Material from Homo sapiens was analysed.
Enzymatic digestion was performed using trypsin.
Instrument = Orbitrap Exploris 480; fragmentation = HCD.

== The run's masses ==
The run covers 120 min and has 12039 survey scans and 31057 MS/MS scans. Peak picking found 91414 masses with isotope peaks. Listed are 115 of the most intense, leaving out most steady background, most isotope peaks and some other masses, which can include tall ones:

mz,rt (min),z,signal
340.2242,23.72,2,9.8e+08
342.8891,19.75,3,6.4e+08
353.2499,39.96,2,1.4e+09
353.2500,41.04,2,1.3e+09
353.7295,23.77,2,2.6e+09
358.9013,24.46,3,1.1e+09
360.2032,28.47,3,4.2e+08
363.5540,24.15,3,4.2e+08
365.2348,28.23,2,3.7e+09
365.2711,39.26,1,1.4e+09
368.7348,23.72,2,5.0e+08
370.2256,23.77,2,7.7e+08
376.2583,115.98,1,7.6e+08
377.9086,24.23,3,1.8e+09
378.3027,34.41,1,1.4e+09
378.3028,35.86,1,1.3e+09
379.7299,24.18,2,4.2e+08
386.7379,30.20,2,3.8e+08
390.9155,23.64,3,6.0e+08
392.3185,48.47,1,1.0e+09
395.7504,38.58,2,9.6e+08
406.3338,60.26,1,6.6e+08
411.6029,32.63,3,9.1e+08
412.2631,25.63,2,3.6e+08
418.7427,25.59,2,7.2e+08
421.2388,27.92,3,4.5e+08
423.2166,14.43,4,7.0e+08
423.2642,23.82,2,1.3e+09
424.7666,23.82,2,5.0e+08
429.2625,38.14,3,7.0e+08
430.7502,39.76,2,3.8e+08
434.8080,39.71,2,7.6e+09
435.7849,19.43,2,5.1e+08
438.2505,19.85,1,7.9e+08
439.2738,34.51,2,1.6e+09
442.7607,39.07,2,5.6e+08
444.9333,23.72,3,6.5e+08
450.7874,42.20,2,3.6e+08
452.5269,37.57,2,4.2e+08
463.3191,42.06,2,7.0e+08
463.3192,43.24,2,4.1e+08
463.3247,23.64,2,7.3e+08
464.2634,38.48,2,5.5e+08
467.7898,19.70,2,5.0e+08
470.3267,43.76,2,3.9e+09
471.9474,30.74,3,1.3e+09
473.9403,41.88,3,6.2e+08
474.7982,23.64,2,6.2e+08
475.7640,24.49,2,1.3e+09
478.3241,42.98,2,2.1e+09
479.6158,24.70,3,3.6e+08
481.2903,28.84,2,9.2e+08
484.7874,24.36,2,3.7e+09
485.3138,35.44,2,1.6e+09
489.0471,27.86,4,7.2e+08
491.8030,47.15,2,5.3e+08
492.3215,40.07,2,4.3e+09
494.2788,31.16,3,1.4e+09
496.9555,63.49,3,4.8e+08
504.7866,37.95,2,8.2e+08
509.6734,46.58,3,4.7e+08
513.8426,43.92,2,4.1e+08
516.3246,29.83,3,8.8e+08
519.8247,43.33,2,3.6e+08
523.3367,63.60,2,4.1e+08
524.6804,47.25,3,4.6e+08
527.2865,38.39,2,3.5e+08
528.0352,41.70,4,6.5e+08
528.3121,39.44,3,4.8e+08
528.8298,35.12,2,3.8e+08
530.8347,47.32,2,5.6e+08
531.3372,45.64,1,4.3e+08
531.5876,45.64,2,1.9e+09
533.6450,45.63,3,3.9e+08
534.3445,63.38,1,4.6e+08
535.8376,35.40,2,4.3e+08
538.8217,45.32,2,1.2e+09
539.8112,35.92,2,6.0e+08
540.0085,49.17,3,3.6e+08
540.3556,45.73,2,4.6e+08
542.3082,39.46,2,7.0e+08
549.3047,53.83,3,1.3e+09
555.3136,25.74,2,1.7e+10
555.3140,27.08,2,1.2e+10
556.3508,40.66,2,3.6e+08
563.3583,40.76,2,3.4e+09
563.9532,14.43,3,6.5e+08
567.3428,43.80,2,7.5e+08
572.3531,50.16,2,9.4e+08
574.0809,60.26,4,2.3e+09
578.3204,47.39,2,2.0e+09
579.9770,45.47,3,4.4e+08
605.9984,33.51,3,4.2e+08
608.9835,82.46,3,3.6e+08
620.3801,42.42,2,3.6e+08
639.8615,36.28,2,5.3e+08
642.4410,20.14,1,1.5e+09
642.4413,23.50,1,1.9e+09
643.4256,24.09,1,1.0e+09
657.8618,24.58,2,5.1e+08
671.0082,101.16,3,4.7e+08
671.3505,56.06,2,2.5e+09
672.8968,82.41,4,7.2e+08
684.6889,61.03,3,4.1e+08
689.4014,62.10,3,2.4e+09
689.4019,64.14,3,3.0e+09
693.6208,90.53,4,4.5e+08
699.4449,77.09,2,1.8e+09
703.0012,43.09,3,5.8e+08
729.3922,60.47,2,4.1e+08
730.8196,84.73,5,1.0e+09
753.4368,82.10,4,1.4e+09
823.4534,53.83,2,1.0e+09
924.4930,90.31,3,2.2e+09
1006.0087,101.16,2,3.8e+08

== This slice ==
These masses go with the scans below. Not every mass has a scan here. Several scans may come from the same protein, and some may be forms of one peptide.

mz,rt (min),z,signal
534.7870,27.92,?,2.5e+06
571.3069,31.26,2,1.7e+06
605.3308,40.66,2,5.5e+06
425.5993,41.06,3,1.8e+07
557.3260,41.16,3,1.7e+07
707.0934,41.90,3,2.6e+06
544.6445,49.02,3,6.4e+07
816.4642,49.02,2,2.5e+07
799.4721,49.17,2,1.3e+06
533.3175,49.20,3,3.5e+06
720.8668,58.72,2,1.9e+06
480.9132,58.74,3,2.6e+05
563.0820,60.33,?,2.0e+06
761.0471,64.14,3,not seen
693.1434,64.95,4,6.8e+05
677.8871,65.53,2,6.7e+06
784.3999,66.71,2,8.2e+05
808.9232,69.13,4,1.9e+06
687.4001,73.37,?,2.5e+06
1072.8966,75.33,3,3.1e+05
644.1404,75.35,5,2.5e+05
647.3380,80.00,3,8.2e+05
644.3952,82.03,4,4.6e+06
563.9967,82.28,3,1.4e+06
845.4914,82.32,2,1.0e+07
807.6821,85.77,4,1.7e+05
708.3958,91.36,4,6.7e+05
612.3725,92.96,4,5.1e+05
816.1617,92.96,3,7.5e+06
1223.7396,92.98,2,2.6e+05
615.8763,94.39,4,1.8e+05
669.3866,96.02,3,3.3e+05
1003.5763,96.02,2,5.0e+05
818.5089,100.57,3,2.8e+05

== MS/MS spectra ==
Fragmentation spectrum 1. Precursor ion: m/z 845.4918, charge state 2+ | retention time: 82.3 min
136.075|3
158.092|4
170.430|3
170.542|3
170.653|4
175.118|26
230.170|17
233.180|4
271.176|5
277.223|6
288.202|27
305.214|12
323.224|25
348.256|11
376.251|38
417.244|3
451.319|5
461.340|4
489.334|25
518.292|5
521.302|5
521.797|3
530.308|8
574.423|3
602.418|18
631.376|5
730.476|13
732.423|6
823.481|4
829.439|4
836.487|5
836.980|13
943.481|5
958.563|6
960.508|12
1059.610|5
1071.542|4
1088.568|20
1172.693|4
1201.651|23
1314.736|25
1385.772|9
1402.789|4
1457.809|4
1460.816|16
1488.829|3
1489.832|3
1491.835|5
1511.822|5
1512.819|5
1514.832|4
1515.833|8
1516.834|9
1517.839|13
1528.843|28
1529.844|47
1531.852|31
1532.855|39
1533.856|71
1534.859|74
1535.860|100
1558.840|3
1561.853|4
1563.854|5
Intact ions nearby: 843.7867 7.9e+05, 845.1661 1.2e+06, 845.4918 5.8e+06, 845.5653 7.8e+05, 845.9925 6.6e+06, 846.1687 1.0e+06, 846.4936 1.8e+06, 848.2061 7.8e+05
Fragment assignments: 175.118 (y1 +R) | 288.202 (y2 +L) | 417.244 (y3 +E) | 518.292 (y4 +T) | 631.376 (y5 +L) | 732.423 (y6 +T) | 960.508 (y8 +NN) | 1088.568 (y9 +Q) | 1201.651 (y10 +L) | 1314.736 (y11 +L) | 376.251 (b1 +[+304.2071]-A) | 489.334 (b2 +L) | 602.418 (b3 +L) | 730.476 (b4 +Q) | 958.563 (b6 +NN) | 1059.610 (b7 +T) | 1172.693 (b8 +L) | 1402.789 (b10 +TE) | 158.092 (y1-NH3) | 271.176 (y2-NH3) | 829.439 (y7-NH3) | 943.481 (y8-NH3) | 1071.542 (y9-NH3) | 348.256 (a1) | 461.340 (a2) | 574.423 (a3) | 836.487 (p-H2O++) | 836.980 (p-NH3++) | 305.214 (cleaved tag)
What it could be:
- [+304.2071]-ALLQNNTLTELR: almost certain

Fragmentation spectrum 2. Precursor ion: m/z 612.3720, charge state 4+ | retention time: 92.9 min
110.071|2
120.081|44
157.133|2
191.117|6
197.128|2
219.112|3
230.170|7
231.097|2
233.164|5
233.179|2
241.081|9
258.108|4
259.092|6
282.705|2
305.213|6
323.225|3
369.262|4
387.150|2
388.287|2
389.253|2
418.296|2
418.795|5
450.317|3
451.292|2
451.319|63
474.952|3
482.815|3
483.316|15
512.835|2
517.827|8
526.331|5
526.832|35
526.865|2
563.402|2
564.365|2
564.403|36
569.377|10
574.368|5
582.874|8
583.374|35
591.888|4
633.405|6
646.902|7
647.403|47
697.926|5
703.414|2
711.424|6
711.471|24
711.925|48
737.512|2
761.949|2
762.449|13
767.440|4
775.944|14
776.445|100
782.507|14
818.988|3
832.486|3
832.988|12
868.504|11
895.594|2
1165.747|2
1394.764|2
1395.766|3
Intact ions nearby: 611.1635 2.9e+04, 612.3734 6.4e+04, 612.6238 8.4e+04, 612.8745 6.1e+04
Fragment assignments: 451.319 (y1 +K[+304.2071]) | 564.403 (y2 +L) | 282.705 (y2++) | 711.471 (y3 +F) | 782.507 (y4 +A) | 895.594 (y5 +I) | 737.512 (b1 +[+304.2071]-K[+304.2071]) | 369.262 (b1++) | 418.795 (b2++ +V) | 483.316 (b3++ +E) | 526.832 (b4++ +S) | 1165.747 (b5 +L) | 583.374 (b5++) | 647.403 (b6++ +Q) | 711.925 (b7++ +E) | 776.445 (b8++ +E) | 832.988 (b9++ +I) | 868.504 (b10++ +A) | 517.827 (b4-H2O++) | 574.368 (b5-H2O++) | 703.414 (b7-NH3++) | 767.440 (b8-H2O++) | 191.117 (internal AF-CO) | 219.112 (internal AF) | 231.097 (internal EE-CO) | 241.081 (internal EE-H2O) | 258.108 (internal QE) | 259.092 (internal EE) | 387.150 (internal QEE) | 120.081 (Imm-F) | 305.213 (cleaved tag)
What it could be:
- [+304.2071]-K[+304.2071]VESLQEEIAFLK[+304.2071]: almost certain

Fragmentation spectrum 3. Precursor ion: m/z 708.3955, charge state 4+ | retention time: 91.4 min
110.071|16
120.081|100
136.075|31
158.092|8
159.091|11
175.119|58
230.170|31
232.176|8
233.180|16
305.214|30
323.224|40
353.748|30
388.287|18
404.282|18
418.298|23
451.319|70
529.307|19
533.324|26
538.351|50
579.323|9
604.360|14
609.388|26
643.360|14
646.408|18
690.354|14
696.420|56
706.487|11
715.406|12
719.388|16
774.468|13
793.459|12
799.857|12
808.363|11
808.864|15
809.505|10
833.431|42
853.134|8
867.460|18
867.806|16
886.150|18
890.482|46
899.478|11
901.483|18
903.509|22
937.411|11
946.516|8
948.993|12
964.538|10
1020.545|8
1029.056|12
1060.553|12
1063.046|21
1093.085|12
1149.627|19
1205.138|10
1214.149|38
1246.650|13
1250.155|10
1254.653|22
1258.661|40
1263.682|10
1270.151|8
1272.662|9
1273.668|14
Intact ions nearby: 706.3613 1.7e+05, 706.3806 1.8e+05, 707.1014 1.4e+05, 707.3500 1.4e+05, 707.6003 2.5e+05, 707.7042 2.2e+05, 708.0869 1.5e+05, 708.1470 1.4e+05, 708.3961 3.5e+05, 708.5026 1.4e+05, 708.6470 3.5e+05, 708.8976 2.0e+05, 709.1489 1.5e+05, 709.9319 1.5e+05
Fragment assignments: 175.119 (y1 +R) | 706.487 (y3 +K[+304.2071]V) | 353.748 (y3++) | 715.406 (y9++) | 793.459 (y10++ +R) | 529.307 (y10+++) | 964.538 (y13++ +LND) | 643.360 (y13+++) | 1029.056 (y14++ +E) | 1093.085 (y15++ +Q) | 1149.627 (y16++ +L) | 1214.149 (y17++ +E) | 404.282 (b1 +[+304.2071]-V) | 533.324 (b2 +E) | 646.408 (b3 +L) | 774.468 (b4 +Q) | 903.509 (b5 +E) | 867.460 (b12++) | 948.993 (b13++ +Y) | 1063.046 (b15++ +ID) | 853.134 (b16+++ +K[+304.2071]) | 886.150 (b17+++ +V) | 158.092 (y1-NH3) | 899.478 (y12-NH3++) | 1020.545 (y14-NH3++) | 1205.138 (y17-H2O++) | 120.081 (Imm-F) | 136.075 (Imm-Y) | 305.214 (cleaved tag)
What it could be:
- [+304.2071]-VELQELNDRFANYIDK[+304.2071]VR: almost certain

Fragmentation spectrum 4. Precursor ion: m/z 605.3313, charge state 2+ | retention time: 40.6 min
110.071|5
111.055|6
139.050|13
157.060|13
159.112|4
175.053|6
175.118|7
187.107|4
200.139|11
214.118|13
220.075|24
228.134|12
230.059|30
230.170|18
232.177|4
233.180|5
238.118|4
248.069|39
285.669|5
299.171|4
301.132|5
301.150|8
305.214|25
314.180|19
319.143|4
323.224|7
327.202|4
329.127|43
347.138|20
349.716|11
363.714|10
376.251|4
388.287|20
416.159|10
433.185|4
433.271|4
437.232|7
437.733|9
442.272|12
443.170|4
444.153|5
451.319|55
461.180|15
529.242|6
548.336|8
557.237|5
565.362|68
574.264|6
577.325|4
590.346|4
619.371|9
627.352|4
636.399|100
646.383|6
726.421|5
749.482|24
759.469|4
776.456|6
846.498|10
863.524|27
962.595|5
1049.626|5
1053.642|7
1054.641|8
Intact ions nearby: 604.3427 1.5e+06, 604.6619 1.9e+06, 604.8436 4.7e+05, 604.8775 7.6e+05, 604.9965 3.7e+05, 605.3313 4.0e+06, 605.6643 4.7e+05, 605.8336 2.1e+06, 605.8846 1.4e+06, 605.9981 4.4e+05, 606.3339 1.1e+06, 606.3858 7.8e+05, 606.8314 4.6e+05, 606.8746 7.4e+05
Fragment assignments: 451.319 (y1 +K[+304.2071]) | 565.362 (y2 +N) | 636.399 (y3 +A) | 749.482 (y4 +L) | 863.524 (y5 +N) | 962.595 (y6 +V) | 1049.626 (y7 +S) | 248.069 (b2 +C[+57.0215]S) | 347.138 (b3 +V) | 461.180 (b4 +N) | 574.264 (b5 +L) | 548.336 (y2-NH3) | 619.371 (y3-NH3) | 846.498 (y5-NH3) | 230.059 (b2-H2O) | 329.127 (b3-H2O) | 443.170 (b4-H2O) | 444.153 (b4-NH3) | 557.237 (b5-NH3) | 220.075 (a2) | 319.143 (a3) | 433.185 (a4) | 159.112 (internal SV-CO) | 187.107 (internal SV) | 200.139 (internal NL-CO) | 214.118 (internal VN) | 228.134 (internal NL) | 299.171 (internal NLA) | 301.150 (internal SVN) | 327.202 (internal VNL) | 305.214 (cleaved tag)
What it could be:
- C[+57.0215]SVNLANK[+304.2071]: almost certain

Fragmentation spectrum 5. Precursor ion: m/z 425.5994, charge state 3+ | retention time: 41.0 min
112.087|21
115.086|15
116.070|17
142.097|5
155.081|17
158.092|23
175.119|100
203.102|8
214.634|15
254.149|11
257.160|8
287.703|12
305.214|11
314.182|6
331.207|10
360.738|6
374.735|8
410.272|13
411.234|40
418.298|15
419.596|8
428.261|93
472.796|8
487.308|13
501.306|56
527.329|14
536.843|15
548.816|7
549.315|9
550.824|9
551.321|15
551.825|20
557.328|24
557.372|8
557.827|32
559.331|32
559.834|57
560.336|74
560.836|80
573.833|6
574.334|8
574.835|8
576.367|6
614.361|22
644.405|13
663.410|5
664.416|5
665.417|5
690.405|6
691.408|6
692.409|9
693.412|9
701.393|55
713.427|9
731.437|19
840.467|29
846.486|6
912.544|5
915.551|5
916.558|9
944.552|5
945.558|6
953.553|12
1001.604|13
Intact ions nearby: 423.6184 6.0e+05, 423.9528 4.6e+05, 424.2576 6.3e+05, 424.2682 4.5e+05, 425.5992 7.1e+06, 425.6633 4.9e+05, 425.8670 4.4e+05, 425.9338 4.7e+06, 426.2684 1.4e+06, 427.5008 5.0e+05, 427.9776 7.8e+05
Fragment assignments: 175.119 (y1 +R) | 331.207 (y3 +GV) | 428.261 (y4 +P) | 214.634 (y4++) | 527.329 (y5 +V) | 614.361 (y6 +S) | 701.393 (y7 +S) | 418.298 (b1 +[+304.2071]-L) | 287.703 (b2++ +R) | 374.735 (b4++ +SS) | 472.796 (b6++ +VP) | 1001.604 (b7 +G) | 501.306 (b7++) | 158.092 (y1-NH3) | 257.160 (y2-NH3) | 314.182 (y3-NH3) | 411.234 (y4-NH3) | 840.467 (y8-NH3) | 557.372 (b2-NH3) | 644.405 (b3-NH3) | 731.437 (b4-NH3) | 419.596 (p-H2O+++) | 155.081 (internal PG) | 254.149 (internal VPG) | 112.087 (Imm-R-NH3) | 305.214 (cleaved tag)
What it could be:
- [+304.2071]-LRSSVPGVR: almost certain

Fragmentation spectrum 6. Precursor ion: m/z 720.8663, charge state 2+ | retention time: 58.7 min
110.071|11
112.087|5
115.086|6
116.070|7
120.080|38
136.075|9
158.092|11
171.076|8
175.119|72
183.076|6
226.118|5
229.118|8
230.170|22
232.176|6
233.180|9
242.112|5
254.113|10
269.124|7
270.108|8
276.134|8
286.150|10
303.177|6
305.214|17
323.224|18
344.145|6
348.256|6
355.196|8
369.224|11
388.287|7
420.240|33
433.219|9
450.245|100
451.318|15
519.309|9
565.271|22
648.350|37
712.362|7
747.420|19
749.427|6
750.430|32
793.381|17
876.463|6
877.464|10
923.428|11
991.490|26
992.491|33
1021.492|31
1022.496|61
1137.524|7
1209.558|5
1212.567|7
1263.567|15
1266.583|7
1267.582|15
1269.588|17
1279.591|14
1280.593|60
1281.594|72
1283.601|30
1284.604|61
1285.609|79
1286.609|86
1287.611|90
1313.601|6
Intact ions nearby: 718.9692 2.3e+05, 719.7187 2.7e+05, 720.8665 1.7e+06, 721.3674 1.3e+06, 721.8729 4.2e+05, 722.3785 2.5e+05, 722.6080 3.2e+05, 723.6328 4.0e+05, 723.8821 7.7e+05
Fragment assignments: 175.119 (y1 +R) | 303.177 (y2 +Q) | 450.245 (y3 +F) | 565.271 (y4 +D) | 793.381 (y6 +VE) | 1021.492 (y8 +VE) | 420.240 (b1 +[+304.2071]-D) | 519.309 (b2 +V) | 648.350 (b3 +E) | 747.420 (b4 +V) | 876.463 (b5 +E) | 991.490 (b6 +D) | 158.092 (y1-NH3) | 286.150 (y2-NH3) | 433.219 (y3-NH3) | 344.145 (internal VED) | 112.087 (Imm-R-NH3) | 120.080 (Imm-F) | 305.214 (cleaved tag)
What it could be:
- [+304.2071]-DVEVEDFQR: almost certain

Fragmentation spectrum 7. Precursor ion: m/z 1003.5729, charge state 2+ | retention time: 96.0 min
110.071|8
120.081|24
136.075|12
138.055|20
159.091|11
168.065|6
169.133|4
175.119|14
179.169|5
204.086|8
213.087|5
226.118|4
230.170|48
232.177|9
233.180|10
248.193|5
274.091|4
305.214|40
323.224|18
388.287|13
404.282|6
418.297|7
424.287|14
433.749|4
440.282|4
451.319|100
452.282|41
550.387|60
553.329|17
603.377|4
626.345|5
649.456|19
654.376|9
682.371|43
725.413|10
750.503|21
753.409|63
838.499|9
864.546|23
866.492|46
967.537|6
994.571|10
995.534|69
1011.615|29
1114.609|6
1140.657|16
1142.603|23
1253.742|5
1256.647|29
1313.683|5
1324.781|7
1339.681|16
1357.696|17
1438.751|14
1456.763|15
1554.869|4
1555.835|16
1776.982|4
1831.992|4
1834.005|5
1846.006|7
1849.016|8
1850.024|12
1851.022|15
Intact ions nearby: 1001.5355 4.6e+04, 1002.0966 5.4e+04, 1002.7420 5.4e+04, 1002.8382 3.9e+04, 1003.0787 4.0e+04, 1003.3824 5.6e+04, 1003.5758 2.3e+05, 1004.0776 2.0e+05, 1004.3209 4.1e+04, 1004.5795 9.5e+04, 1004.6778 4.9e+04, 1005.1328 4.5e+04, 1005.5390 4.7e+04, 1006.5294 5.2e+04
Fragment assignments: 451.319 (y1 +K[+304.2071]) | 550.387 (y2 +V) | 649.456 (y3 +V) | 750.503 (y4 +T) | 864.546 (y5 +N) | 1011.615 (y6 +F) | 1140.657 (y7 +E) | 1253.742 (y8 +L) | 1324.781 (y9 +A) | 1554.869 (y11 +TE) | 452.282 (b1 +[+304.2071]-F) | 553.329 (b2 +T) | 682.371 (b3 +E) | 753.409 (b4 +A) | 866.492 (b5 +L) | 995.534 (b6 +E) | 1142.603 (b7 +F) | 1256.647 (b8 +N) | 1357.696 (b9 +T) | 1456.763 (b10 +V) | 1555.835 (b11 +V) | 1339.681 (b9-H2O) | 1438.751 (b10-H2O) | 424.287 (a1) | 654.376 (a3) | 725.413 (a4) | 838.499 (a5) | 967.537 (a6) | 1114.609 (a7) | 994.571 (p-H2O++) | 120.081 (Imm-F) | 305.214 (cleaved tag)
What it could be:
- [+304.2071]-FTEALEFNTVVK[+304.2071]: almost certain

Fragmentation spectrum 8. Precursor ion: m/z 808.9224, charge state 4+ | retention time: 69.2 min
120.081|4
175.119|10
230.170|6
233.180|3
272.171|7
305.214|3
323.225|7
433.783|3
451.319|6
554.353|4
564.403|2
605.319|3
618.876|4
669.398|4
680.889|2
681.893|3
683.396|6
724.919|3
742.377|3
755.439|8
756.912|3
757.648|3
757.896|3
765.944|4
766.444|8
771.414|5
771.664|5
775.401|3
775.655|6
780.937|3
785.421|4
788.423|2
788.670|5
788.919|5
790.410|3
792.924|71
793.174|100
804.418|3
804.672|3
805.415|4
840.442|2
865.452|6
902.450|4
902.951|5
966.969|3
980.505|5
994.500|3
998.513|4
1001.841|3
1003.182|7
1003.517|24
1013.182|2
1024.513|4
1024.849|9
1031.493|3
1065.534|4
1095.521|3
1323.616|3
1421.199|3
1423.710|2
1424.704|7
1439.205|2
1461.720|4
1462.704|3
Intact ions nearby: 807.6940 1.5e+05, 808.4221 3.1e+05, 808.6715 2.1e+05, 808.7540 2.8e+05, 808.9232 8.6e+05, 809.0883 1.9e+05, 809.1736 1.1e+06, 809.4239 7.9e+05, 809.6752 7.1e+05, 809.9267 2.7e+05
Fragment assignments: 175.119 (y1 +R) | 865.452 (y7) | 994.500 (y8 +E) | 1065.534 (y9 +A) | 1323.616 (y11 +EE) | 433.783 (b2++ +[+304.2071]-EK[+304.2071]) | 554.353 (b4++ +LQ) | 618.876 (b5++ +E) | 683.396 (b6++ +E) | 756.912 (b7++ +M[+15.9949]) | 792.924 (p-CH4SO++++) | 804.418 (p-H2O++++) | 804.672 (p-NH3++++) | 120.081 (Imm-F) | 305.214 (cleaved tag) | 793.174 (p-CH4SO++++ 13C)
What it could be:
- [+304.2071]-EK[+304.2071]LQEEM[+15.9949]LQREEAENTLQSFR: highly likely

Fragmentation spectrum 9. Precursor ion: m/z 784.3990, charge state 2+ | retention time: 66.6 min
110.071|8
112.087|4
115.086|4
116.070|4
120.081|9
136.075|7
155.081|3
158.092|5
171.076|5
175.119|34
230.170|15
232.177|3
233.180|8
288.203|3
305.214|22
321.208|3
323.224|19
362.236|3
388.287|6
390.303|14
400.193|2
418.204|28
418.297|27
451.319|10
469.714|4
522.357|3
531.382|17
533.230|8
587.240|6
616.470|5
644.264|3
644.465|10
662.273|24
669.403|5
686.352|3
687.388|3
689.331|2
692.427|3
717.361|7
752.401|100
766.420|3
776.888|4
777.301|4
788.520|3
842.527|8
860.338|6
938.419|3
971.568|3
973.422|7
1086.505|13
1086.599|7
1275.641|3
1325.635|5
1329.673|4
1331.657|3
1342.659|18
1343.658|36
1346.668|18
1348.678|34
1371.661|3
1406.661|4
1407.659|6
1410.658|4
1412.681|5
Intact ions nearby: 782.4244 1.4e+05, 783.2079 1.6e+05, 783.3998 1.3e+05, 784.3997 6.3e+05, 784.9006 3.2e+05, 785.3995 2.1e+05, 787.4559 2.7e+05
Fragment assignments: 175.119 (y1 +R) | 418.204 (y3 +QD) | 533.230 (y4 +D) | 662.273 (y5 +E) | 777.301 (y6 +D) | 418.297 (b1 +[+304.2071]-I) | 531.382 (b2 +L) | 644.465 (b3 +L) | 158.092 (y1-NH3) | 400.193 (y3-H2O) | 644.264 (y5-H2O) | 860.338 (y7-CH4SO) | 973.422 (y8-CH4SO) | 1086.505 (y9-CH4SO) | 842.527 (b5-CH4SO) | 971.568 (b6-CH4SO) | 1086.599 (b7-CH4SO) | 390.303 (a1) | 616.470 (a3) | 752.401 (p-CH4SO++) | 112.087 (Imm-R-NH3) | 305.214 (cleaved tag)
What it could be:
- [+304.2071]-ILLM[+15.9949]DEDQDR: almost certain

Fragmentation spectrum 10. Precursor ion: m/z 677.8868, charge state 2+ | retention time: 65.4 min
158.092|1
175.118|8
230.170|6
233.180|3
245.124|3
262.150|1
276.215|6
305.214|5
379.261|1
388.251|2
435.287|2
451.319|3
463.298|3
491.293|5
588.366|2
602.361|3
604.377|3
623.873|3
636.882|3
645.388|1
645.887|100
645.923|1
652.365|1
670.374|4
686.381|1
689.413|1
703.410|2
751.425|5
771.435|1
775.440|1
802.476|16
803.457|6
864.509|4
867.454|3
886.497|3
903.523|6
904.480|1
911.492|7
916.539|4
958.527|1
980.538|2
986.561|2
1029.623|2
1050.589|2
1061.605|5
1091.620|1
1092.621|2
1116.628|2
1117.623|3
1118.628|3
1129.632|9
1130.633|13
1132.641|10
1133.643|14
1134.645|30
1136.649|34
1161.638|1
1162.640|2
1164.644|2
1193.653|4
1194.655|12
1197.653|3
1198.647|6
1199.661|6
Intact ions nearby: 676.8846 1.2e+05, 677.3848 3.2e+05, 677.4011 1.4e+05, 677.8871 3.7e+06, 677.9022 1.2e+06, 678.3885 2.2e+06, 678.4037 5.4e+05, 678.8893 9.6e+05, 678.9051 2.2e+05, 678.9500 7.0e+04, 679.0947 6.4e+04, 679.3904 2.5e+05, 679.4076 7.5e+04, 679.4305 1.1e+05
Fragment assignments: 175.118 (y1 +R) | 262.150 (y2 +S) | 602.361 (y5 +NLL) | 703.410 (y6 +T) | 802.476 (y7 +V) | 903.523 (y8 +T) | 652.365 (b3 +[+304.2071]-M[+15.9949]TV) | 867.454 (b5 +TN) | 980.538 (b6 +L) | 158.092 (y1-NH3) | 245.124 (y2-NH3) | 686.381 (y6-NH3) | 886.497 (y8-NH3) | 588.366 (b3-CH4SO) | 689.413 (b4-CH4SO) | 803.457 (b5-CH4SO) | 916.539 (b6-CH4SO) | 1029.623 (b7-CH4SO) | 1162.640 (b8-H2O) | 645.887 (p-CH4SO++) | 305.214 (cleaved tag)
What it could be:
- [+304.2071]-M[+15.9949]TVTNLLSR: highly likely

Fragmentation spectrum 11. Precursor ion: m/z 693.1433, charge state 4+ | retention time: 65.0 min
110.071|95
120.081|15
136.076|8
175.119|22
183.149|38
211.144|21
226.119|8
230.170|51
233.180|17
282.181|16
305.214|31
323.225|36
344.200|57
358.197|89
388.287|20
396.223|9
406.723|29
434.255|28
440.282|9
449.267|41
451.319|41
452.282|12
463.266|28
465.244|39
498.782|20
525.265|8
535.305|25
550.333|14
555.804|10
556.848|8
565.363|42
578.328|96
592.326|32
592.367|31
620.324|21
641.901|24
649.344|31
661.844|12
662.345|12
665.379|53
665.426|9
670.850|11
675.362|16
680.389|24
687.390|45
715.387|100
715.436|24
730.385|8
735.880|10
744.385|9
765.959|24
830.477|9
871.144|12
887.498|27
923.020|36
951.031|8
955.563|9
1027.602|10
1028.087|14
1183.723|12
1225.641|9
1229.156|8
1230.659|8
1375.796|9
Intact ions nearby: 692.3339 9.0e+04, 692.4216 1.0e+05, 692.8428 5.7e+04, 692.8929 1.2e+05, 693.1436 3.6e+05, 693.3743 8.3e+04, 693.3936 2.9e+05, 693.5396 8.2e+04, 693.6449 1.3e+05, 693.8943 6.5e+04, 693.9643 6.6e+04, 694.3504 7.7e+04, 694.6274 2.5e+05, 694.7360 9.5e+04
Fragment assignments: 451.319 (y1 +K[+304.2071]) | 565.363 (y2 +N) | 680.389 (y3 +D) | 556.848 (y4++ +K[+304.2071]) | 1183.723 (y5 +A) | 592.367 (y5++) | 641.901 (y6++ +V) | 715.436 (y7++ +F) | 765.959 (y8++ +T) | 830.477 (y9++ +E) | 887.498 (y10++ +N) | 923.020 (y11++ +A) | 1028.087 (y13++ +PL) | 465.244 (b1 +[+304.2071]-C[+57.0215]) | 578.328 (b2 +L) | 715.387 (b3 +H) | 358.197 (b3++) | 406.723 (b4++ +P) | 463.266 (b5++ +L) | 498.782 (b6++ +A) | 555.804 (b7++ +N) | 620.324 (b8++ +E) | 670.850 (b9++ +T) | 744.385 (b10++ +F) | 661.844 (b9-H2O++) | 550.333 (a2) | 687.390 (a3) | 183.149 (internal PL-CO) | 211.144 (internal PL) | 282.181 (internal PLA) | 396.223 (internal PLAN) | 525.265 (internal PLANE) | 110.071 (Imm-H) | 120.081 (Imm-F) | 305.214 (cleaved tag) | 662.345 (b9-H2O++ 13C)
What it could be:
- [+304.2071]-C[+57.0215]LHPLANETFVAK[+304.2071]DNK[+304.2071]: almost certain

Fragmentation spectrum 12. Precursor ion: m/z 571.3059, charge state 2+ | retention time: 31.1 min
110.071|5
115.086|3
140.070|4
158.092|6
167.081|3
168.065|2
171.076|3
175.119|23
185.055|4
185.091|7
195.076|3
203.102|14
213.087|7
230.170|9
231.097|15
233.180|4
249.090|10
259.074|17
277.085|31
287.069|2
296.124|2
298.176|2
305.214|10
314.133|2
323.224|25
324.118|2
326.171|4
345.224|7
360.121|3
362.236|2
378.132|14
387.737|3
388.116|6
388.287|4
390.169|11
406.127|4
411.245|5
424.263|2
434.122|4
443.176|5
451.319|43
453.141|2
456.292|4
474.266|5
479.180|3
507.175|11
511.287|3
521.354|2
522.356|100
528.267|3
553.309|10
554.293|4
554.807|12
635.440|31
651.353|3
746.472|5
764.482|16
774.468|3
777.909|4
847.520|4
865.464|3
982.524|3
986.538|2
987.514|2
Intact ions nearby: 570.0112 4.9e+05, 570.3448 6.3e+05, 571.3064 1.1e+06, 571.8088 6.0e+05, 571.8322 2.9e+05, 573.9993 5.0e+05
Fragment assignments: 451.319 (y1 +K[+304.2071]) | 522.356 (y2 +A) | 635.440 (y3 +I) | 764.482 (y4 +E) | 231.097 (b2 +TE) | 378.132 (b3 +M[+15.9949]) | 507.175 (b4 +E) | 746.472 (y4-H2O) | 847.520 (y5-CH4SO) | 213.087 (b2-H2O) | 314.133 (b3-CH4SO) | 360.121 (b3-H2O) | 443.176 (b4-CH4SO) | 203.102 (a2) | 479.180 (a4) | 249.090 (internal EM[+15.9949]-CO) | 259.074 (internal EM[+15.9949]-H2O) | 277.085 (internal EM[+15.9949]) | 388.116 (internal EM[+15.9949]E-H2O) | 390.169 (internal M[+15.9949]EI) | 406.127 (internal EM[+15.9949]E) | 305.214 (cleaved tag)
What it could be:
- TEM[+15.9949]EIAK[+304.2071]: almost certain

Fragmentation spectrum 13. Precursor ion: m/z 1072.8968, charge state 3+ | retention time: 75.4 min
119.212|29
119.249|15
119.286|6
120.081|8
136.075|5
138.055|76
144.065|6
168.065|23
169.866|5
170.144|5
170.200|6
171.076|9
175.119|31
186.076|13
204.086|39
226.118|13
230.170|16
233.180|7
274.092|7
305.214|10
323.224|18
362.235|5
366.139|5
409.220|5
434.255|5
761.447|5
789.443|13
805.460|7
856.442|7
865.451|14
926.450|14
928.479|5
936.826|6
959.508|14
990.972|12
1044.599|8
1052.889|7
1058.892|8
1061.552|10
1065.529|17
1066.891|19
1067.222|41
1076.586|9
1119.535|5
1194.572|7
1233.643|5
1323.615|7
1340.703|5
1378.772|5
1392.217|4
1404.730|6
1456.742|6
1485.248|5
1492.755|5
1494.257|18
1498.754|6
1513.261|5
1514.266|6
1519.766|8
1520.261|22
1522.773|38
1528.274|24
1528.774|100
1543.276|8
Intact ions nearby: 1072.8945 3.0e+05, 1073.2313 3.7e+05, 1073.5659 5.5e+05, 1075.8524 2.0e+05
Against scan 8, this peptide measures about 15.99 Da lighter. Recurring here: scan 8's y1, y7, y9 and y11.
Fragment assignments: 175.119 (y1 +R) | 409.220 (y3 +SF) | 865.451 (y7) | 1065.529 (y9 +AE) | 1194.572 (y10 +E) | 1323.615 (y11 +E) | 926.450 (y15++) | 990.972 (y16++ +E) | 1119.535 (y18++ +QE) | 1392.217 (y20++ +K[+304.2071]L) | 928.479 (y20+++) | 434.255 (b1 +[+304.2071]-E) | 805.460 (b8++) | 1076.586 (b12++) | 1233.643 (b15++ +AEN) | 1340.703 (b17++ +TL) | 1404.730 (b18++ +Q) | 1513.261 (b20-NH3++) | 1066.891 (p-H2O+++) | 1067.222 (p-NH3+++) | 120.081 (Imm-F) | 305.214 (cleaved tag)
What it could be:
- [+304.2071]-EK[+304.2071]LQEEMLQREEAENTLQSFR: almost certain

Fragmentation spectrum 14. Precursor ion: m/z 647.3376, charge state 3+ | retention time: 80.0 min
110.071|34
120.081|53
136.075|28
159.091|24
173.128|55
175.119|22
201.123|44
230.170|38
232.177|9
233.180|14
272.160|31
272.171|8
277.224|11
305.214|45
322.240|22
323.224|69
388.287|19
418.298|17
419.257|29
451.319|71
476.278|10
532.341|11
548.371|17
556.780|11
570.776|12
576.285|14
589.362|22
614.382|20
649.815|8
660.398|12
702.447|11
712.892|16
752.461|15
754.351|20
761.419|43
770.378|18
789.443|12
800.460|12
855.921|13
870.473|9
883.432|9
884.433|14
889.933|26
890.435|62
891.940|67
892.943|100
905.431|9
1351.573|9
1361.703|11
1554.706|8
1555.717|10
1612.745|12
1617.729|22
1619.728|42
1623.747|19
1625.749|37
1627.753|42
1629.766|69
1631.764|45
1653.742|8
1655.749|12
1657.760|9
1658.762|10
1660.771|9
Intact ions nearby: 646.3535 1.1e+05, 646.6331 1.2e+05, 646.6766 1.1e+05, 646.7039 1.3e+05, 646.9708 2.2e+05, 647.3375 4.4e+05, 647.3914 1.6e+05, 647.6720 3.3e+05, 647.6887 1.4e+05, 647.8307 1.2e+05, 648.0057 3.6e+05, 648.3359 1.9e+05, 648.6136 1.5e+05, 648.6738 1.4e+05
Fragment assignments: 451.319 (y1 +K[+304.2071]) | 614.382 (y2 +Y) | 800.460 (y3 +W) | 576.285 (y6++ +AE[+21.9819]E) | 419.257 (b1 +[+304.2071]-N) | 532.341 (b2 +L) | 660.398 (b3 +Q) | 789.443 (b4 +E) | 136.075 (Imm-Y) | 159.091 (Imm-W) | 305.214 (cleaved tag)
What it could be:
- [+304.2071]-NLQEAEEWYK[+304.2071] with a sodium ion in place of a proton (+21.982 Da); the site is not settled: about even

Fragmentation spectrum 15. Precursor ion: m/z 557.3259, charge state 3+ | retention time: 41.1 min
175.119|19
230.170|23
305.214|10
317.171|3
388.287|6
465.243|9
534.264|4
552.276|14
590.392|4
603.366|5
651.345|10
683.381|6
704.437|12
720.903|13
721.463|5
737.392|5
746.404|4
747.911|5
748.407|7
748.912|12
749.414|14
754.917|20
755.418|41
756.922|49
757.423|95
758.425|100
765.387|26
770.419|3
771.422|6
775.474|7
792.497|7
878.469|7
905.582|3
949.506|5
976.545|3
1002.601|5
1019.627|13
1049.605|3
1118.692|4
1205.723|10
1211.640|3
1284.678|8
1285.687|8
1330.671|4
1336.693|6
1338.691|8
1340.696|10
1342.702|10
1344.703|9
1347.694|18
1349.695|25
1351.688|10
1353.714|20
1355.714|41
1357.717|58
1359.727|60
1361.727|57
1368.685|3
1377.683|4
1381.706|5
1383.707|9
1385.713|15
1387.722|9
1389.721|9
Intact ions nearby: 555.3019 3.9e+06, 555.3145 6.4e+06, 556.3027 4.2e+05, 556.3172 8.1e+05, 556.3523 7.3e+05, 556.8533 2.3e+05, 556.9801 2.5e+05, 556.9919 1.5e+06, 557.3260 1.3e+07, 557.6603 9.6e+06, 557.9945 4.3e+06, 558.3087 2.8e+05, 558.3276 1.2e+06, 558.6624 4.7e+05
Fragment assignments: 175.119 (y1 +R) | 721.463 (y3 +NK[+304.2071]) | 792.497 (y4 +A) | 905.582 (y5 +L) | 1019.627 (y6 +N) | 1118.692 (y7 +V) | 1205.723 (y8 +S) | 603.366 (y8++) | 465.243 (b1 +[+304.2071]-C[+57.0215]) | 552.276 (b2 +S) | 651.345 (b3 +V) | 765.387 (b4 +N) | 878.469 (b5 +L) | 949.506 (b6 +A) | 590.392 (y2-NH3) | 704.437 (y3-NH3) | 775.474 (y4-NH3) | 1002.601 (y6-NH3) | 534.264 (b2-H2O) | 737.392 (a4) | 305.214 (cleaved tag)
What it could be:
- [+304.2071]-C[+57.0215]SVNLANK[+304.2071]R: almost certain

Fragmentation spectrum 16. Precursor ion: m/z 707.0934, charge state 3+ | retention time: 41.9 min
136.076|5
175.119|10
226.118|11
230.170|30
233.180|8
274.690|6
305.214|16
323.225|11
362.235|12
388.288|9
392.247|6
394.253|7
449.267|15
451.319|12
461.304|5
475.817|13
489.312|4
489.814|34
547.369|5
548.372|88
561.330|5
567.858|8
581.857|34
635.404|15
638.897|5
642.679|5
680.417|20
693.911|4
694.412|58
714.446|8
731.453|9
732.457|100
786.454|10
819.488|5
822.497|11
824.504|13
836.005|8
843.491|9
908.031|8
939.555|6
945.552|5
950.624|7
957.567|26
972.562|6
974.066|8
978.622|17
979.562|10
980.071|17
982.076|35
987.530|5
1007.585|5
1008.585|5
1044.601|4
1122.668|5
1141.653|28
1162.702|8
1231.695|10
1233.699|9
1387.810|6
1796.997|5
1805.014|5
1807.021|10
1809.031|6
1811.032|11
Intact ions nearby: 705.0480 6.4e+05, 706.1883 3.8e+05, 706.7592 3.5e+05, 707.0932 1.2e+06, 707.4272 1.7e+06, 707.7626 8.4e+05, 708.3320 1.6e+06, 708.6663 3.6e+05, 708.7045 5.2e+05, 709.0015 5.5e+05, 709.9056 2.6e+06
Fragment assignments: 451.319 (y1 +K[+304.2071]) | 548.372 (y2 +P) | 274.690 (y2++) | 635.404 (y3 +S) | 732.457 (y4 +P) | 957.567 (y6 +PQ) | 1044.601 (y7 +S) | 1141.653 (y8 +P) | 836.005 (y10++ +PK[+304.2071]) | 362.235 (b1 +[+304.2071]-G) | 449.267 (b2 +S) | 978.622 (b4 +PK[+304.2071]) | 489.814 (b4++) | 1162.702 (b6 +PS) | 581.857 (b6++) | 1387.810 (b8 +PQ) | 694.412 (b8++) | 786.454 (b10++ +PS) | 714.446 (y4-H2O) | 843.491 (y5-NH3) | 939.555 (y6-H2O) | 950.624 (a4) | 226.118 (internal PQ) | 305.214 (cleaved tag)
What it could be:
- [+304.2071]-GSPK[+304.2071]PSPQPSPK[+304.2071]: almost certain

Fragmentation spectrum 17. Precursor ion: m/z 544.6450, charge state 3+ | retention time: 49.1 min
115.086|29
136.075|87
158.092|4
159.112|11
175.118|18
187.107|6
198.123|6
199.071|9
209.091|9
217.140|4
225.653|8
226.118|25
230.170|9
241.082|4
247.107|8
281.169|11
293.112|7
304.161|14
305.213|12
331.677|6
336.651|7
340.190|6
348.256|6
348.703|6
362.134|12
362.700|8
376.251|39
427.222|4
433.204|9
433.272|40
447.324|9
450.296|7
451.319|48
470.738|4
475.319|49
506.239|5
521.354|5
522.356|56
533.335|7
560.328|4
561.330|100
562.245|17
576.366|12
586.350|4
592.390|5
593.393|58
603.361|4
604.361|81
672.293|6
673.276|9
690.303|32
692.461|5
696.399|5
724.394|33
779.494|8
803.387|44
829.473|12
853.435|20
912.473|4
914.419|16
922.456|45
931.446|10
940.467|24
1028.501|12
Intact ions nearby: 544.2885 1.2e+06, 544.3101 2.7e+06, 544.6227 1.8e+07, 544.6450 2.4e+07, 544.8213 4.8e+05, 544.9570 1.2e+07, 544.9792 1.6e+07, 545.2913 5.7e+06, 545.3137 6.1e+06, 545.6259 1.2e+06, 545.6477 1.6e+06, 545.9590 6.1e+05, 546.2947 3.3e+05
Fragment assignments: 451.319 (y1 +K[+304.2071]) | 522.356 (y2 +A) | 593.393 (y3 +A) | 692.461 (y4 +V) | 779.494 (y5 +S) | 433.272 (b1 +[+304.2071]-Q) | 561.330 (b2 +Q) | 724.394 (b3 +Y) | 853.435 (b4 +E) | 940.467 (b5 +S) | 576.366 (y3-NH3) | 922.456 (b5-H2O) | 533.335 (a2) | 696.399 (a3) | 912.473 (a5) | 159.112 (internal SV-CO) | 187.107 (internal SV) | 293.112 (internal YE) | 136.075 (Imm-Y) | 305.213 (cleaved tag)
What it could be:
- [+304.2071]-QQYESVAAK[+304.2071]: almost certain

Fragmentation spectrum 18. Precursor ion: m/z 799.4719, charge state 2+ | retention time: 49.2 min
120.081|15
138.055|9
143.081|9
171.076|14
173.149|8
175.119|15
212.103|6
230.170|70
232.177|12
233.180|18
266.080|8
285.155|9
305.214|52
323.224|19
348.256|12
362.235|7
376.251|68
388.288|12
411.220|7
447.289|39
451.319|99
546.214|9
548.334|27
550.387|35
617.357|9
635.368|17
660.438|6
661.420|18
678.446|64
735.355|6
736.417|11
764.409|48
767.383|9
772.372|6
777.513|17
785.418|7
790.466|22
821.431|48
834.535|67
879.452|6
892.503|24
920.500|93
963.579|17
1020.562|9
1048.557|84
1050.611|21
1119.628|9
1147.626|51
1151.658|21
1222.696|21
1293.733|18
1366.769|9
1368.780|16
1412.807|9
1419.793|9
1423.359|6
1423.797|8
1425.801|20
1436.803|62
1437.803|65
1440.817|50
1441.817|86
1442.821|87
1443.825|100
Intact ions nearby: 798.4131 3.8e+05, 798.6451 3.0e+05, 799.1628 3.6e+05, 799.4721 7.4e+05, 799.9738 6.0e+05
Fragment assignments: 451.319 (y1 +K[+304.2071]) | 550.387 (y2 +V) | 678.446 (y3 +Q) | 777.513 (y4 +V) | 834.535 (y5 +G) | 963.579 (y6 +E) | 1050.611 (y7 +S) | 1151.658 (y8 +T) | 1222.696 (y9 +A) | 376.251 (b1 +[+304.2071]-A) | 447.289 (b2 +A) | 548.334 (b3 +T) | 635.368 (b4 +S) | 764.409 (b5 +E) | 821.431 (b6 +G) | 920.500 (b7 +V) | 1048.557 (b8 +Q) | 1147.626 (b9 +V) | 660.438 (y3-H2O) | 661.420 (y3-NH3) | 617.357 (b4-H2O) | 348.256 (a1) | 736.417 (a5) | 892.503 (a7) | 1020.562 (a8) | 1119.628 (a9) | 790.466 (p-H2O++) | 285.155 (internal GVQ) | 305.214 (cleaved tag)
What it could be:
- [+304.2071]-AATSEGVQVK[+304.2071]: almost certain

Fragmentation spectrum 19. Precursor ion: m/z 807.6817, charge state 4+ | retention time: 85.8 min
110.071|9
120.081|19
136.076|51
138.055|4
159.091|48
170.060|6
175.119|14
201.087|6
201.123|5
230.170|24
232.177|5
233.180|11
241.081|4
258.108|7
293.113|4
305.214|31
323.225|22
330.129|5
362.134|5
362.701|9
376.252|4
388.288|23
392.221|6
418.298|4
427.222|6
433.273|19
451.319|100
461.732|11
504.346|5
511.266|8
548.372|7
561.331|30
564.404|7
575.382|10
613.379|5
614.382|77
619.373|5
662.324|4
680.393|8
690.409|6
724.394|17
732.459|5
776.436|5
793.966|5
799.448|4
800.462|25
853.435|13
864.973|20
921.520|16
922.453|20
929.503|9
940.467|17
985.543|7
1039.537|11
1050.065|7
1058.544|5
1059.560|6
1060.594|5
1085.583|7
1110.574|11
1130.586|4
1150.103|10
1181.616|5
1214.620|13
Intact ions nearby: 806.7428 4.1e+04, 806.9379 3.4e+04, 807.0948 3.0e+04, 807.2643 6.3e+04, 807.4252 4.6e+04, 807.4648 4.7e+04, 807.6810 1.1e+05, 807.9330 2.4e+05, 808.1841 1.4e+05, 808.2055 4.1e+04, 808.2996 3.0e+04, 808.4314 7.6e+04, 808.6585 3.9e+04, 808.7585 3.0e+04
Compared with scan 17, the neutral mass is about 1595.78 Da heavier. The peaks in common include scan 17's b1, b2, b3, b4, b5 and y1.
Fragment assignments: 451.319 (y1 +K[+304.2071]) | 614.382 (y2 +Y) | 800.462 (y3 +W) | 929.503 (y4 +E) | 1058.544 (y5 +E) | 1059.560 (y12++) | 433.273 (b1 +[+304.2071]-Q) | 561.331 (b2 +Q) | 724.394 (b3 +Y) | 853.435 (b4 +E) | 940.467 (b5 +S) | 1039.537 (b6 +V) | 1110.574 (b7 +A) | 1181.616 (b8 +A) | 864.973 (b10++ +K[+304.2071]N[+0.9840]) | 921.520 (b11++ +L) | 985.543 (b12++ +Q) | 1050.065 (b13++ +E) | 1085.583 (b14++ +A) | 1150.103 (b15++ +E) | 1214.620 (b16++ +E) | 392.221 (y3-NH3++) | 922.453 (b5-H2O) | 201.087 (internal EA) | 258.108 (internal QE) | 293.113 (internal YE) | 330.129 (internal EAE) | 504.346 (internal AK[+304.2071]) | 575.382 (internal AAK[+304.2071]) | 619.373 (internal AK[+304.2071]N[+0.9840]) | 690.409 (internal AAK[+304.2071]N[+0.9840]) | 732.459 (internal AK[+304.2071]N[+0.9840]L) | 136.076 (Imm-Y) | 159.091 (Imm-W) | 305.214 (cleaved tag)
What it could be:
- [+304.2071]-QQYESVAAK[+304.2071]N[+0.9840]LQEAEEWYK[+304.2071]: almost certain

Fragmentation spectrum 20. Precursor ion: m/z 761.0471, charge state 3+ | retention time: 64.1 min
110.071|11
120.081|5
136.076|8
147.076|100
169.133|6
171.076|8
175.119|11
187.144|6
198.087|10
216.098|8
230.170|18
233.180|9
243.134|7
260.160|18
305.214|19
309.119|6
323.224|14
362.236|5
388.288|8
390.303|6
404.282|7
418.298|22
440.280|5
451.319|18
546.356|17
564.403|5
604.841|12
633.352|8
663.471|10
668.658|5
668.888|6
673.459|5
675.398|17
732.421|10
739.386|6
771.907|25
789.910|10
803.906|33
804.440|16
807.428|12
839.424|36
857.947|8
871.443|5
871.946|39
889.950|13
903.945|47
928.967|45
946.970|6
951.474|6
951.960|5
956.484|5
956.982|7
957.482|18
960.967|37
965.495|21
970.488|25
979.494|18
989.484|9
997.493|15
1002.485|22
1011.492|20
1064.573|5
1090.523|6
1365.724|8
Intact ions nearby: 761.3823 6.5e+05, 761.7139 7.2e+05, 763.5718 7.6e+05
Fragment assignments: 147.076 (y1 +Q) | 260.160 (y2 +L) | 418.298 (b1 +[+304.2071]-L) | 546.356 (b2 +Q) | 675.398 (b3 +E) | 804.440 (b4 +E) | 951.474 (b5 +M[+15.9949]) | 739.386 (b9++) | 803.906 (b10++ +E) | 839.424 (b11++ +A) | 903.945 (b12++ +E) | 960.967 (b13++ +N) | 1011.492 (b14++ +T) | 243.134 (y2-NH3) | 951.960 (b13-H2O++) | 1002.485 (b14-H2O++) | 390.303 (a1) | 198.087 (internal NT-H2O) | 216.098 (internal NT) | 305.214 (cleaved tag)
What it could be:
- [+304.2071]-LQEEM[+15.9949]LQREEAENTLQ: almost certain

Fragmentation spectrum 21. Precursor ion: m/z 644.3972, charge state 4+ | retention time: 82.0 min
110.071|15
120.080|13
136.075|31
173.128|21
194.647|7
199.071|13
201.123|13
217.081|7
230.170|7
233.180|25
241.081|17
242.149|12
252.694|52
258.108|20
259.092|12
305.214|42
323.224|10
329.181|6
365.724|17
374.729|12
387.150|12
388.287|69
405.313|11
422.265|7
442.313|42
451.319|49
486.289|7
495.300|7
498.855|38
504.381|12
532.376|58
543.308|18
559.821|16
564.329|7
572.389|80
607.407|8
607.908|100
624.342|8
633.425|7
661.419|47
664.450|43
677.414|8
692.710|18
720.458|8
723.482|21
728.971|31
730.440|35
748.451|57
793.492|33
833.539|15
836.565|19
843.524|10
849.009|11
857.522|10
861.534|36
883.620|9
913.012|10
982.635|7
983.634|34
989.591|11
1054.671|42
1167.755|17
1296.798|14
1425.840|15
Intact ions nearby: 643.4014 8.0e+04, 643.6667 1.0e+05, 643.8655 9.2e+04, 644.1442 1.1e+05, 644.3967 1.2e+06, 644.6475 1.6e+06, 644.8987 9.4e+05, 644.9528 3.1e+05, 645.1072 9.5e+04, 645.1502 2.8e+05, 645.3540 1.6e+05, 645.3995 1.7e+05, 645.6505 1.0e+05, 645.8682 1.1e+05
Fragment assignments: 451.319 (y1 +K[+304.2071]) | 883.620 (y2 +K[+304.2071]) | 442.313 (y2++) | 498.855 (y3++ +L) | 572.389 (y4++ +F) | 607.908 (y5++ +A) | 664.450 (y6++ +I) | 728.971 (y7++ +E) | 793.492 (y8++ +E) | 857.522 (y9++ +Q) | 532.376 (b2 +K[+304.2071]V) | 661.419 (b3 +E) | 748.451 (b4 +S) | 374.729 (b4++) | 861.534 (b5 +L) | 989.591 (b6 +Q) | 495.300 (b6++) | 559.821 (b7++ +E) | 624.342 (b8++ +E) | 720.458 (y7-NH3++) | 849.009 (y9-NH3++) | 730.440 (b4-H2O) | 365.724 (b4-H2O++) | 843.524 (b5-H2O) | 422.265 (b5-H2O++) | 405.313 (a1) | 504.381 (a2) | 633.425 (a3) | 833.539 (a5) | 173.128 (internal SL-CO) | 199.071 (internal ES-H2O) | 201.123 (internal SL) | 217.081 (internal ES) | 241.081 (internal EE-H2O) | 242.149 (internal LQ) | 258.108 (internal QE) | 259.092 (internal EE) | 329.181 (internal SLQ) | 387.150 (internal QEE) | 120.080 (Imm-F) | 305.214 (cleaved tag)
What it could be:
- K[+304.2071]VESLQEEIAFLK[+304.2071]K[+304.2071]: almost certain

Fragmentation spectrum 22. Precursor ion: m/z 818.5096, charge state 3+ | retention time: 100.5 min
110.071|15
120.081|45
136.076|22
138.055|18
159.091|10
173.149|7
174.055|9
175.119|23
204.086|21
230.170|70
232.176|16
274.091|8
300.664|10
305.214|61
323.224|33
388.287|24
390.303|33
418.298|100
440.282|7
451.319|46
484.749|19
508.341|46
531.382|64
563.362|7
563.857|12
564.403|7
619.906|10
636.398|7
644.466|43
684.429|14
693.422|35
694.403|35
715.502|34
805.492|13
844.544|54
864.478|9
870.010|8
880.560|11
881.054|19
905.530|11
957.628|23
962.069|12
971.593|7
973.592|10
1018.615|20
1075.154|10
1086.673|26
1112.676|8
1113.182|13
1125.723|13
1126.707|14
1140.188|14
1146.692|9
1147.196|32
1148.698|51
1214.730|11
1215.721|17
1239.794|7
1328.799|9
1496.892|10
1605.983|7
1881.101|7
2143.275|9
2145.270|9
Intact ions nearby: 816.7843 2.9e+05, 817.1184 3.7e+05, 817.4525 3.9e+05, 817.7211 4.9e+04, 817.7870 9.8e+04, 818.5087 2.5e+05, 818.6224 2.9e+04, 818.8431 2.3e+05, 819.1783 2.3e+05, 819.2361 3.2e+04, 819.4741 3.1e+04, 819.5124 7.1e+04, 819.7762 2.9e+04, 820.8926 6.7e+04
Fragment assignments: 451.319 (y1 +K[+304.2071]) | 508.341 (y2 +G) | 636.398 (y3 +Q) | 693.422 (y4 +G) | 1125.723 (y5 +K[+304.2071]) | 563.362 (y5++) | 619.906 (y6++ +L) | 684.429 (y7++ +Q[+0.9840]) | 1496.892 (y8 +E) | 805.492 (y9++ +L) | 870.010 (y10++ +E) | 905.530 (y11++ +A) | 962.069 (y12++ +L) | 1018.615 (y13++ +L) | 418.298 (b1 +[+304.2071]-I) | 531.382 (b2 +L) | 644.466 (b3 +L) | 715.502 (b4 +A) | 844.544 (b5 +E) | 957.628 (b6 +L) | 1086.673 (b7 +E) | 1215.721 (b8 +Q[+0.9840]) | 1328.799 (b9 +L) | 881.054 (b10++ +K[+304.2071]) | 973.592 (b12++ +GQ) | 390.303 (a1) | 305.214 (cleaved tag)
What it could be:
- [+304.2071]-ILLAELEQ[+0.9840]LK[+304.2071]GQGK[+304.2071]: highly likely

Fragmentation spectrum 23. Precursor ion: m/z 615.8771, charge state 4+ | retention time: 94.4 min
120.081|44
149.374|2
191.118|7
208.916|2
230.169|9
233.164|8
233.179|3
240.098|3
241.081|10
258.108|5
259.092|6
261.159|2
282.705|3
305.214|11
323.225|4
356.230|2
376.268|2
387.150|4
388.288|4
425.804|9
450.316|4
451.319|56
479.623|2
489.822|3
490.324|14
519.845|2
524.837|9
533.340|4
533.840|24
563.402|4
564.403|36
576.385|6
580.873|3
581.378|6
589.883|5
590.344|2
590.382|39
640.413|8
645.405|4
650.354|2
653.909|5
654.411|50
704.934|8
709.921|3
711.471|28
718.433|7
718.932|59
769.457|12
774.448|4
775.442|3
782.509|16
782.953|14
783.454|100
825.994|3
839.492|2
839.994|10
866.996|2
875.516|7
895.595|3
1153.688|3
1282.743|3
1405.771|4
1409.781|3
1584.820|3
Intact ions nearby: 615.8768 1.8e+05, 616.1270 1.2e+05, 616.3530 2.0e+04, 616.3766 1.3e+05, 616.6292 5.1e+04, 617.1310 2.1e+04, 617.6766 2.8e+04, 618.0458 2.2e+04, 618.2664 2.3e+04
Relative to scan 2, this peptide measures about 14.02 Da heavier. Recurring here: scan 2's y1, y2, y2++, y3, y4 and y5. Shifted by that mass, divided by the ion's charge: that scan's b3++ to 490.324, b4++ to 533.840, b5++ to 590.382, b6++ to 654.411, b7++ to 718.932.
Fragment assignments: 451.319 (y1 +K[+304.2071]) | 564.403 (y2 +L) | 282.705 (y2++) | 711.471 (y3 +F) | 782.509 (y4 +A) | 895.595 (y5 +I) | 1153.688 (y7 +EE) | 490.324 (b3++ +[+304.2071]-K[+304.2071]VE[+14.0157]) | 533.840 (b4++ +S) | 590.382 (b5++ +L) | 654.411 (b6++ +Q) | 718.932 (b7++ +E) | 783.454 (b8++ +E) | 839.994 (b9++ +I) | 875.516 (b10++ +A) | 524.837 (b4-H2O++) | 581.378 (b5-H2O++) | 645.405 (b6-H2O++) | 709.921 (b7-H2O++) | 774.448 (b8-H2O++) | 866.996 (b10-NH3++) | 233.164 (internal FL-CO) | 240.098 (internal QE-H2O) | 241.081 (internal EE-H2O) | 258.108 (internal QE) | 259.092 (internal EE) | 261.159 (internal FL) | 387.150 (internal QEE) | 120.081 (Imm-F) | 305.214 (cleaved tag)
What it could be:
- [+304.2071]-K[+304.2071]VE[+14.0157]SLQEEIAFLK[+304.2071]: more likely than not

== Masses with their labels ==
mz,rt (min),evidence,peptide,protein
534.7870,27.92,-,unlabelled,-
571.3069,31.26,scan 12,TEM[+15.9949]EIAK[+304.2071],LMOD1
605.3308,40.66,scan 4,C[+57.0215]SVNLANK[+304.2071],FHL1 (or a close relative)
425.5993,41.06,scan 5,[+304.2071]-LRSSVPGVR,VIM
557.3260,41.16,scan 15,[+304.2071]-C[+57.0215]SVNLANK[+304.2071]R,FHL1 (or a close relative)
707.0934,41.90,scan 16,[+304.2071]-GSPK[+304.2071]PSPQPSPK[+304.2071],LMOD1
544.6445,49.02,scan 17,[+304.2071]-QQYESVAAK[+304.2071],VIM
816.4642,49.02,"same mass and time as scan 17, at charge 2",[+304.2071]-QQYESVAAK[+304.2071],VIM
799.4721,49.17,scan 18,[+304.2071]-AATSEGVQVK[+304.2071],MECP2
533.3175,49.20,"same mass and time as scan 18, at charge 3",[+304.2071]-AATSEGVQVK[+304.2071],MECP2
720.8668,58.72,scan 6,[+304.2071]-DVEVEDFQR,LAMA4
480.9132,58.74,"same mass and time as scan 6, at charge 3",[+304.2071]-DVEVEDFQR,LAMA4
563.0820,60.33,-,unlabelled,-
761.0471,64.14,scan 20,[+304.2071]-LQEEM[+15.9949]LQREEAENTLQ,VIM
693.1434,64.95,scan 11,[+304.2071]-C[+57.0215]LHPLANETFVAK[+304.2071]DNK[+304.2071],FHL1 (or a close relative)
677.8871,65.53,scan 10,[+304.2071]-M[+15.9949]TVTNLLSR,LMOD1
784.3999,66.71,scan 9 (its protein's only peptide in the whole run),[+304.2071]-ILLM[+15.9949]DEDQDR,SEMA3C (rests on one peptide)
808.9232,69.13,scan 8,[+304.2071]-EK[+304.2071]LQEEM[+15.9949]LQREEAENTLQSFR,VIM
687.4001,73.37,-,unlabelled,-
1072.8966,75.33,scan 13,[+304.2071]-EK[+304.2071]LQEEMLQREEAENTLQSFR,VIM
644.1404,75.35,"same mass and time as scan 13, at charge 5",[+304.2071]-EK[+304.2071]LQEEMLQREEAENTLQSFR,VIM
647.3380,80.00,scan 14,"[+304.2071]-NLQEAEEWYK[+304.2071] and a sodium ion in place of a proton (+21.982 Da), position not fixed by the fragments (only a guess)","VIM (or a close relative), if the peptide is right"
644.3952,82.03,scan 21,K[+304.2071]VESLQEEIAFLK[+304.2071]K[+304.2071],VIM
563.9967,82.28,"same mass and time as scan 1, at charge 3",[+304.2071]-ALLQNNTLTELR,LMOD1
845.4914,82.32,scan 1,[+304.2071]-ALLQNNTLTELR,LMOD1
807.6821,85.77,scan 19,[+304.2071]-QQYESVAAK[+304.2071]N[+0.9840]LQEAEEWYK[+304.2071],VIM
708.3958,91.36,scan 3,[+304.2071]-VELQELNDRFANYIDK[+304.2071]VR,VIM
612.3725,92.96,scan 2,[+304.2071]-K[+304.2071]VESLQEEIAFLK[+304.2071],VIM
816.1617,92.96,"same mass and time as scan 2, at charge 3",[+304.2071]-K[+304.2071]VESLQEEIAFLK[+304.2071],VIM
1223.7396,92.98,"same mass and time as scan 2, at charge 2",[+304.2071]-K[+304.2071]VESLQEEIAFLK[+304.2071],VIM
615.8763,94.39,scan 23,[+304.2071]-K[+304.2071]VE[+14.0157]SLQEEIAFLK[+304.2071] (uncertain),"VIM, if the peptide is right"
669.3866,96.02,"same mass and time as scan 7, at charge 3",[+304.2071]-FTEALEFNTVVK[+304.2071],LMOD1
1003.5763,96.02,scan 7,[+304.2071]-FTEALEFNTVVK[+304.2071],LMOD1
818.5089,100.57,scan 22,[+304.2071]-ILLAELEQ[+0.9840]LK[+304.2071]GQGK[+304.2071],VIM

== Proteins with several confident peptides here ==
- Scans 1, 7, 10, 12 and 16: 5 peptides of Leiomodin-1 (LMOD1, P29536). These scans cover residues 351-362, 410-421, 433-439, 461-469 and 507-518 of its 600 residues.
- Scans 2, 3, 5, 8, 13, 17, 19, 20, 21 and 22: 9 peptides of Vimentin (VIM, P08670). These scans cover residues 70-78, 105-122, 130-143, 187-207, 223-236 and 274-292 of its 466 residues. Scans 14 and 23 may belong here too.
- Scans 4, 11 and 15: 3 peptides of Isoform 4 of Four and a half LIM domains protein 1 (FHL1, Q13642-4). These scans cover residues 100-115 and 284-292 of its 309 residues. Each could also come from a close relative.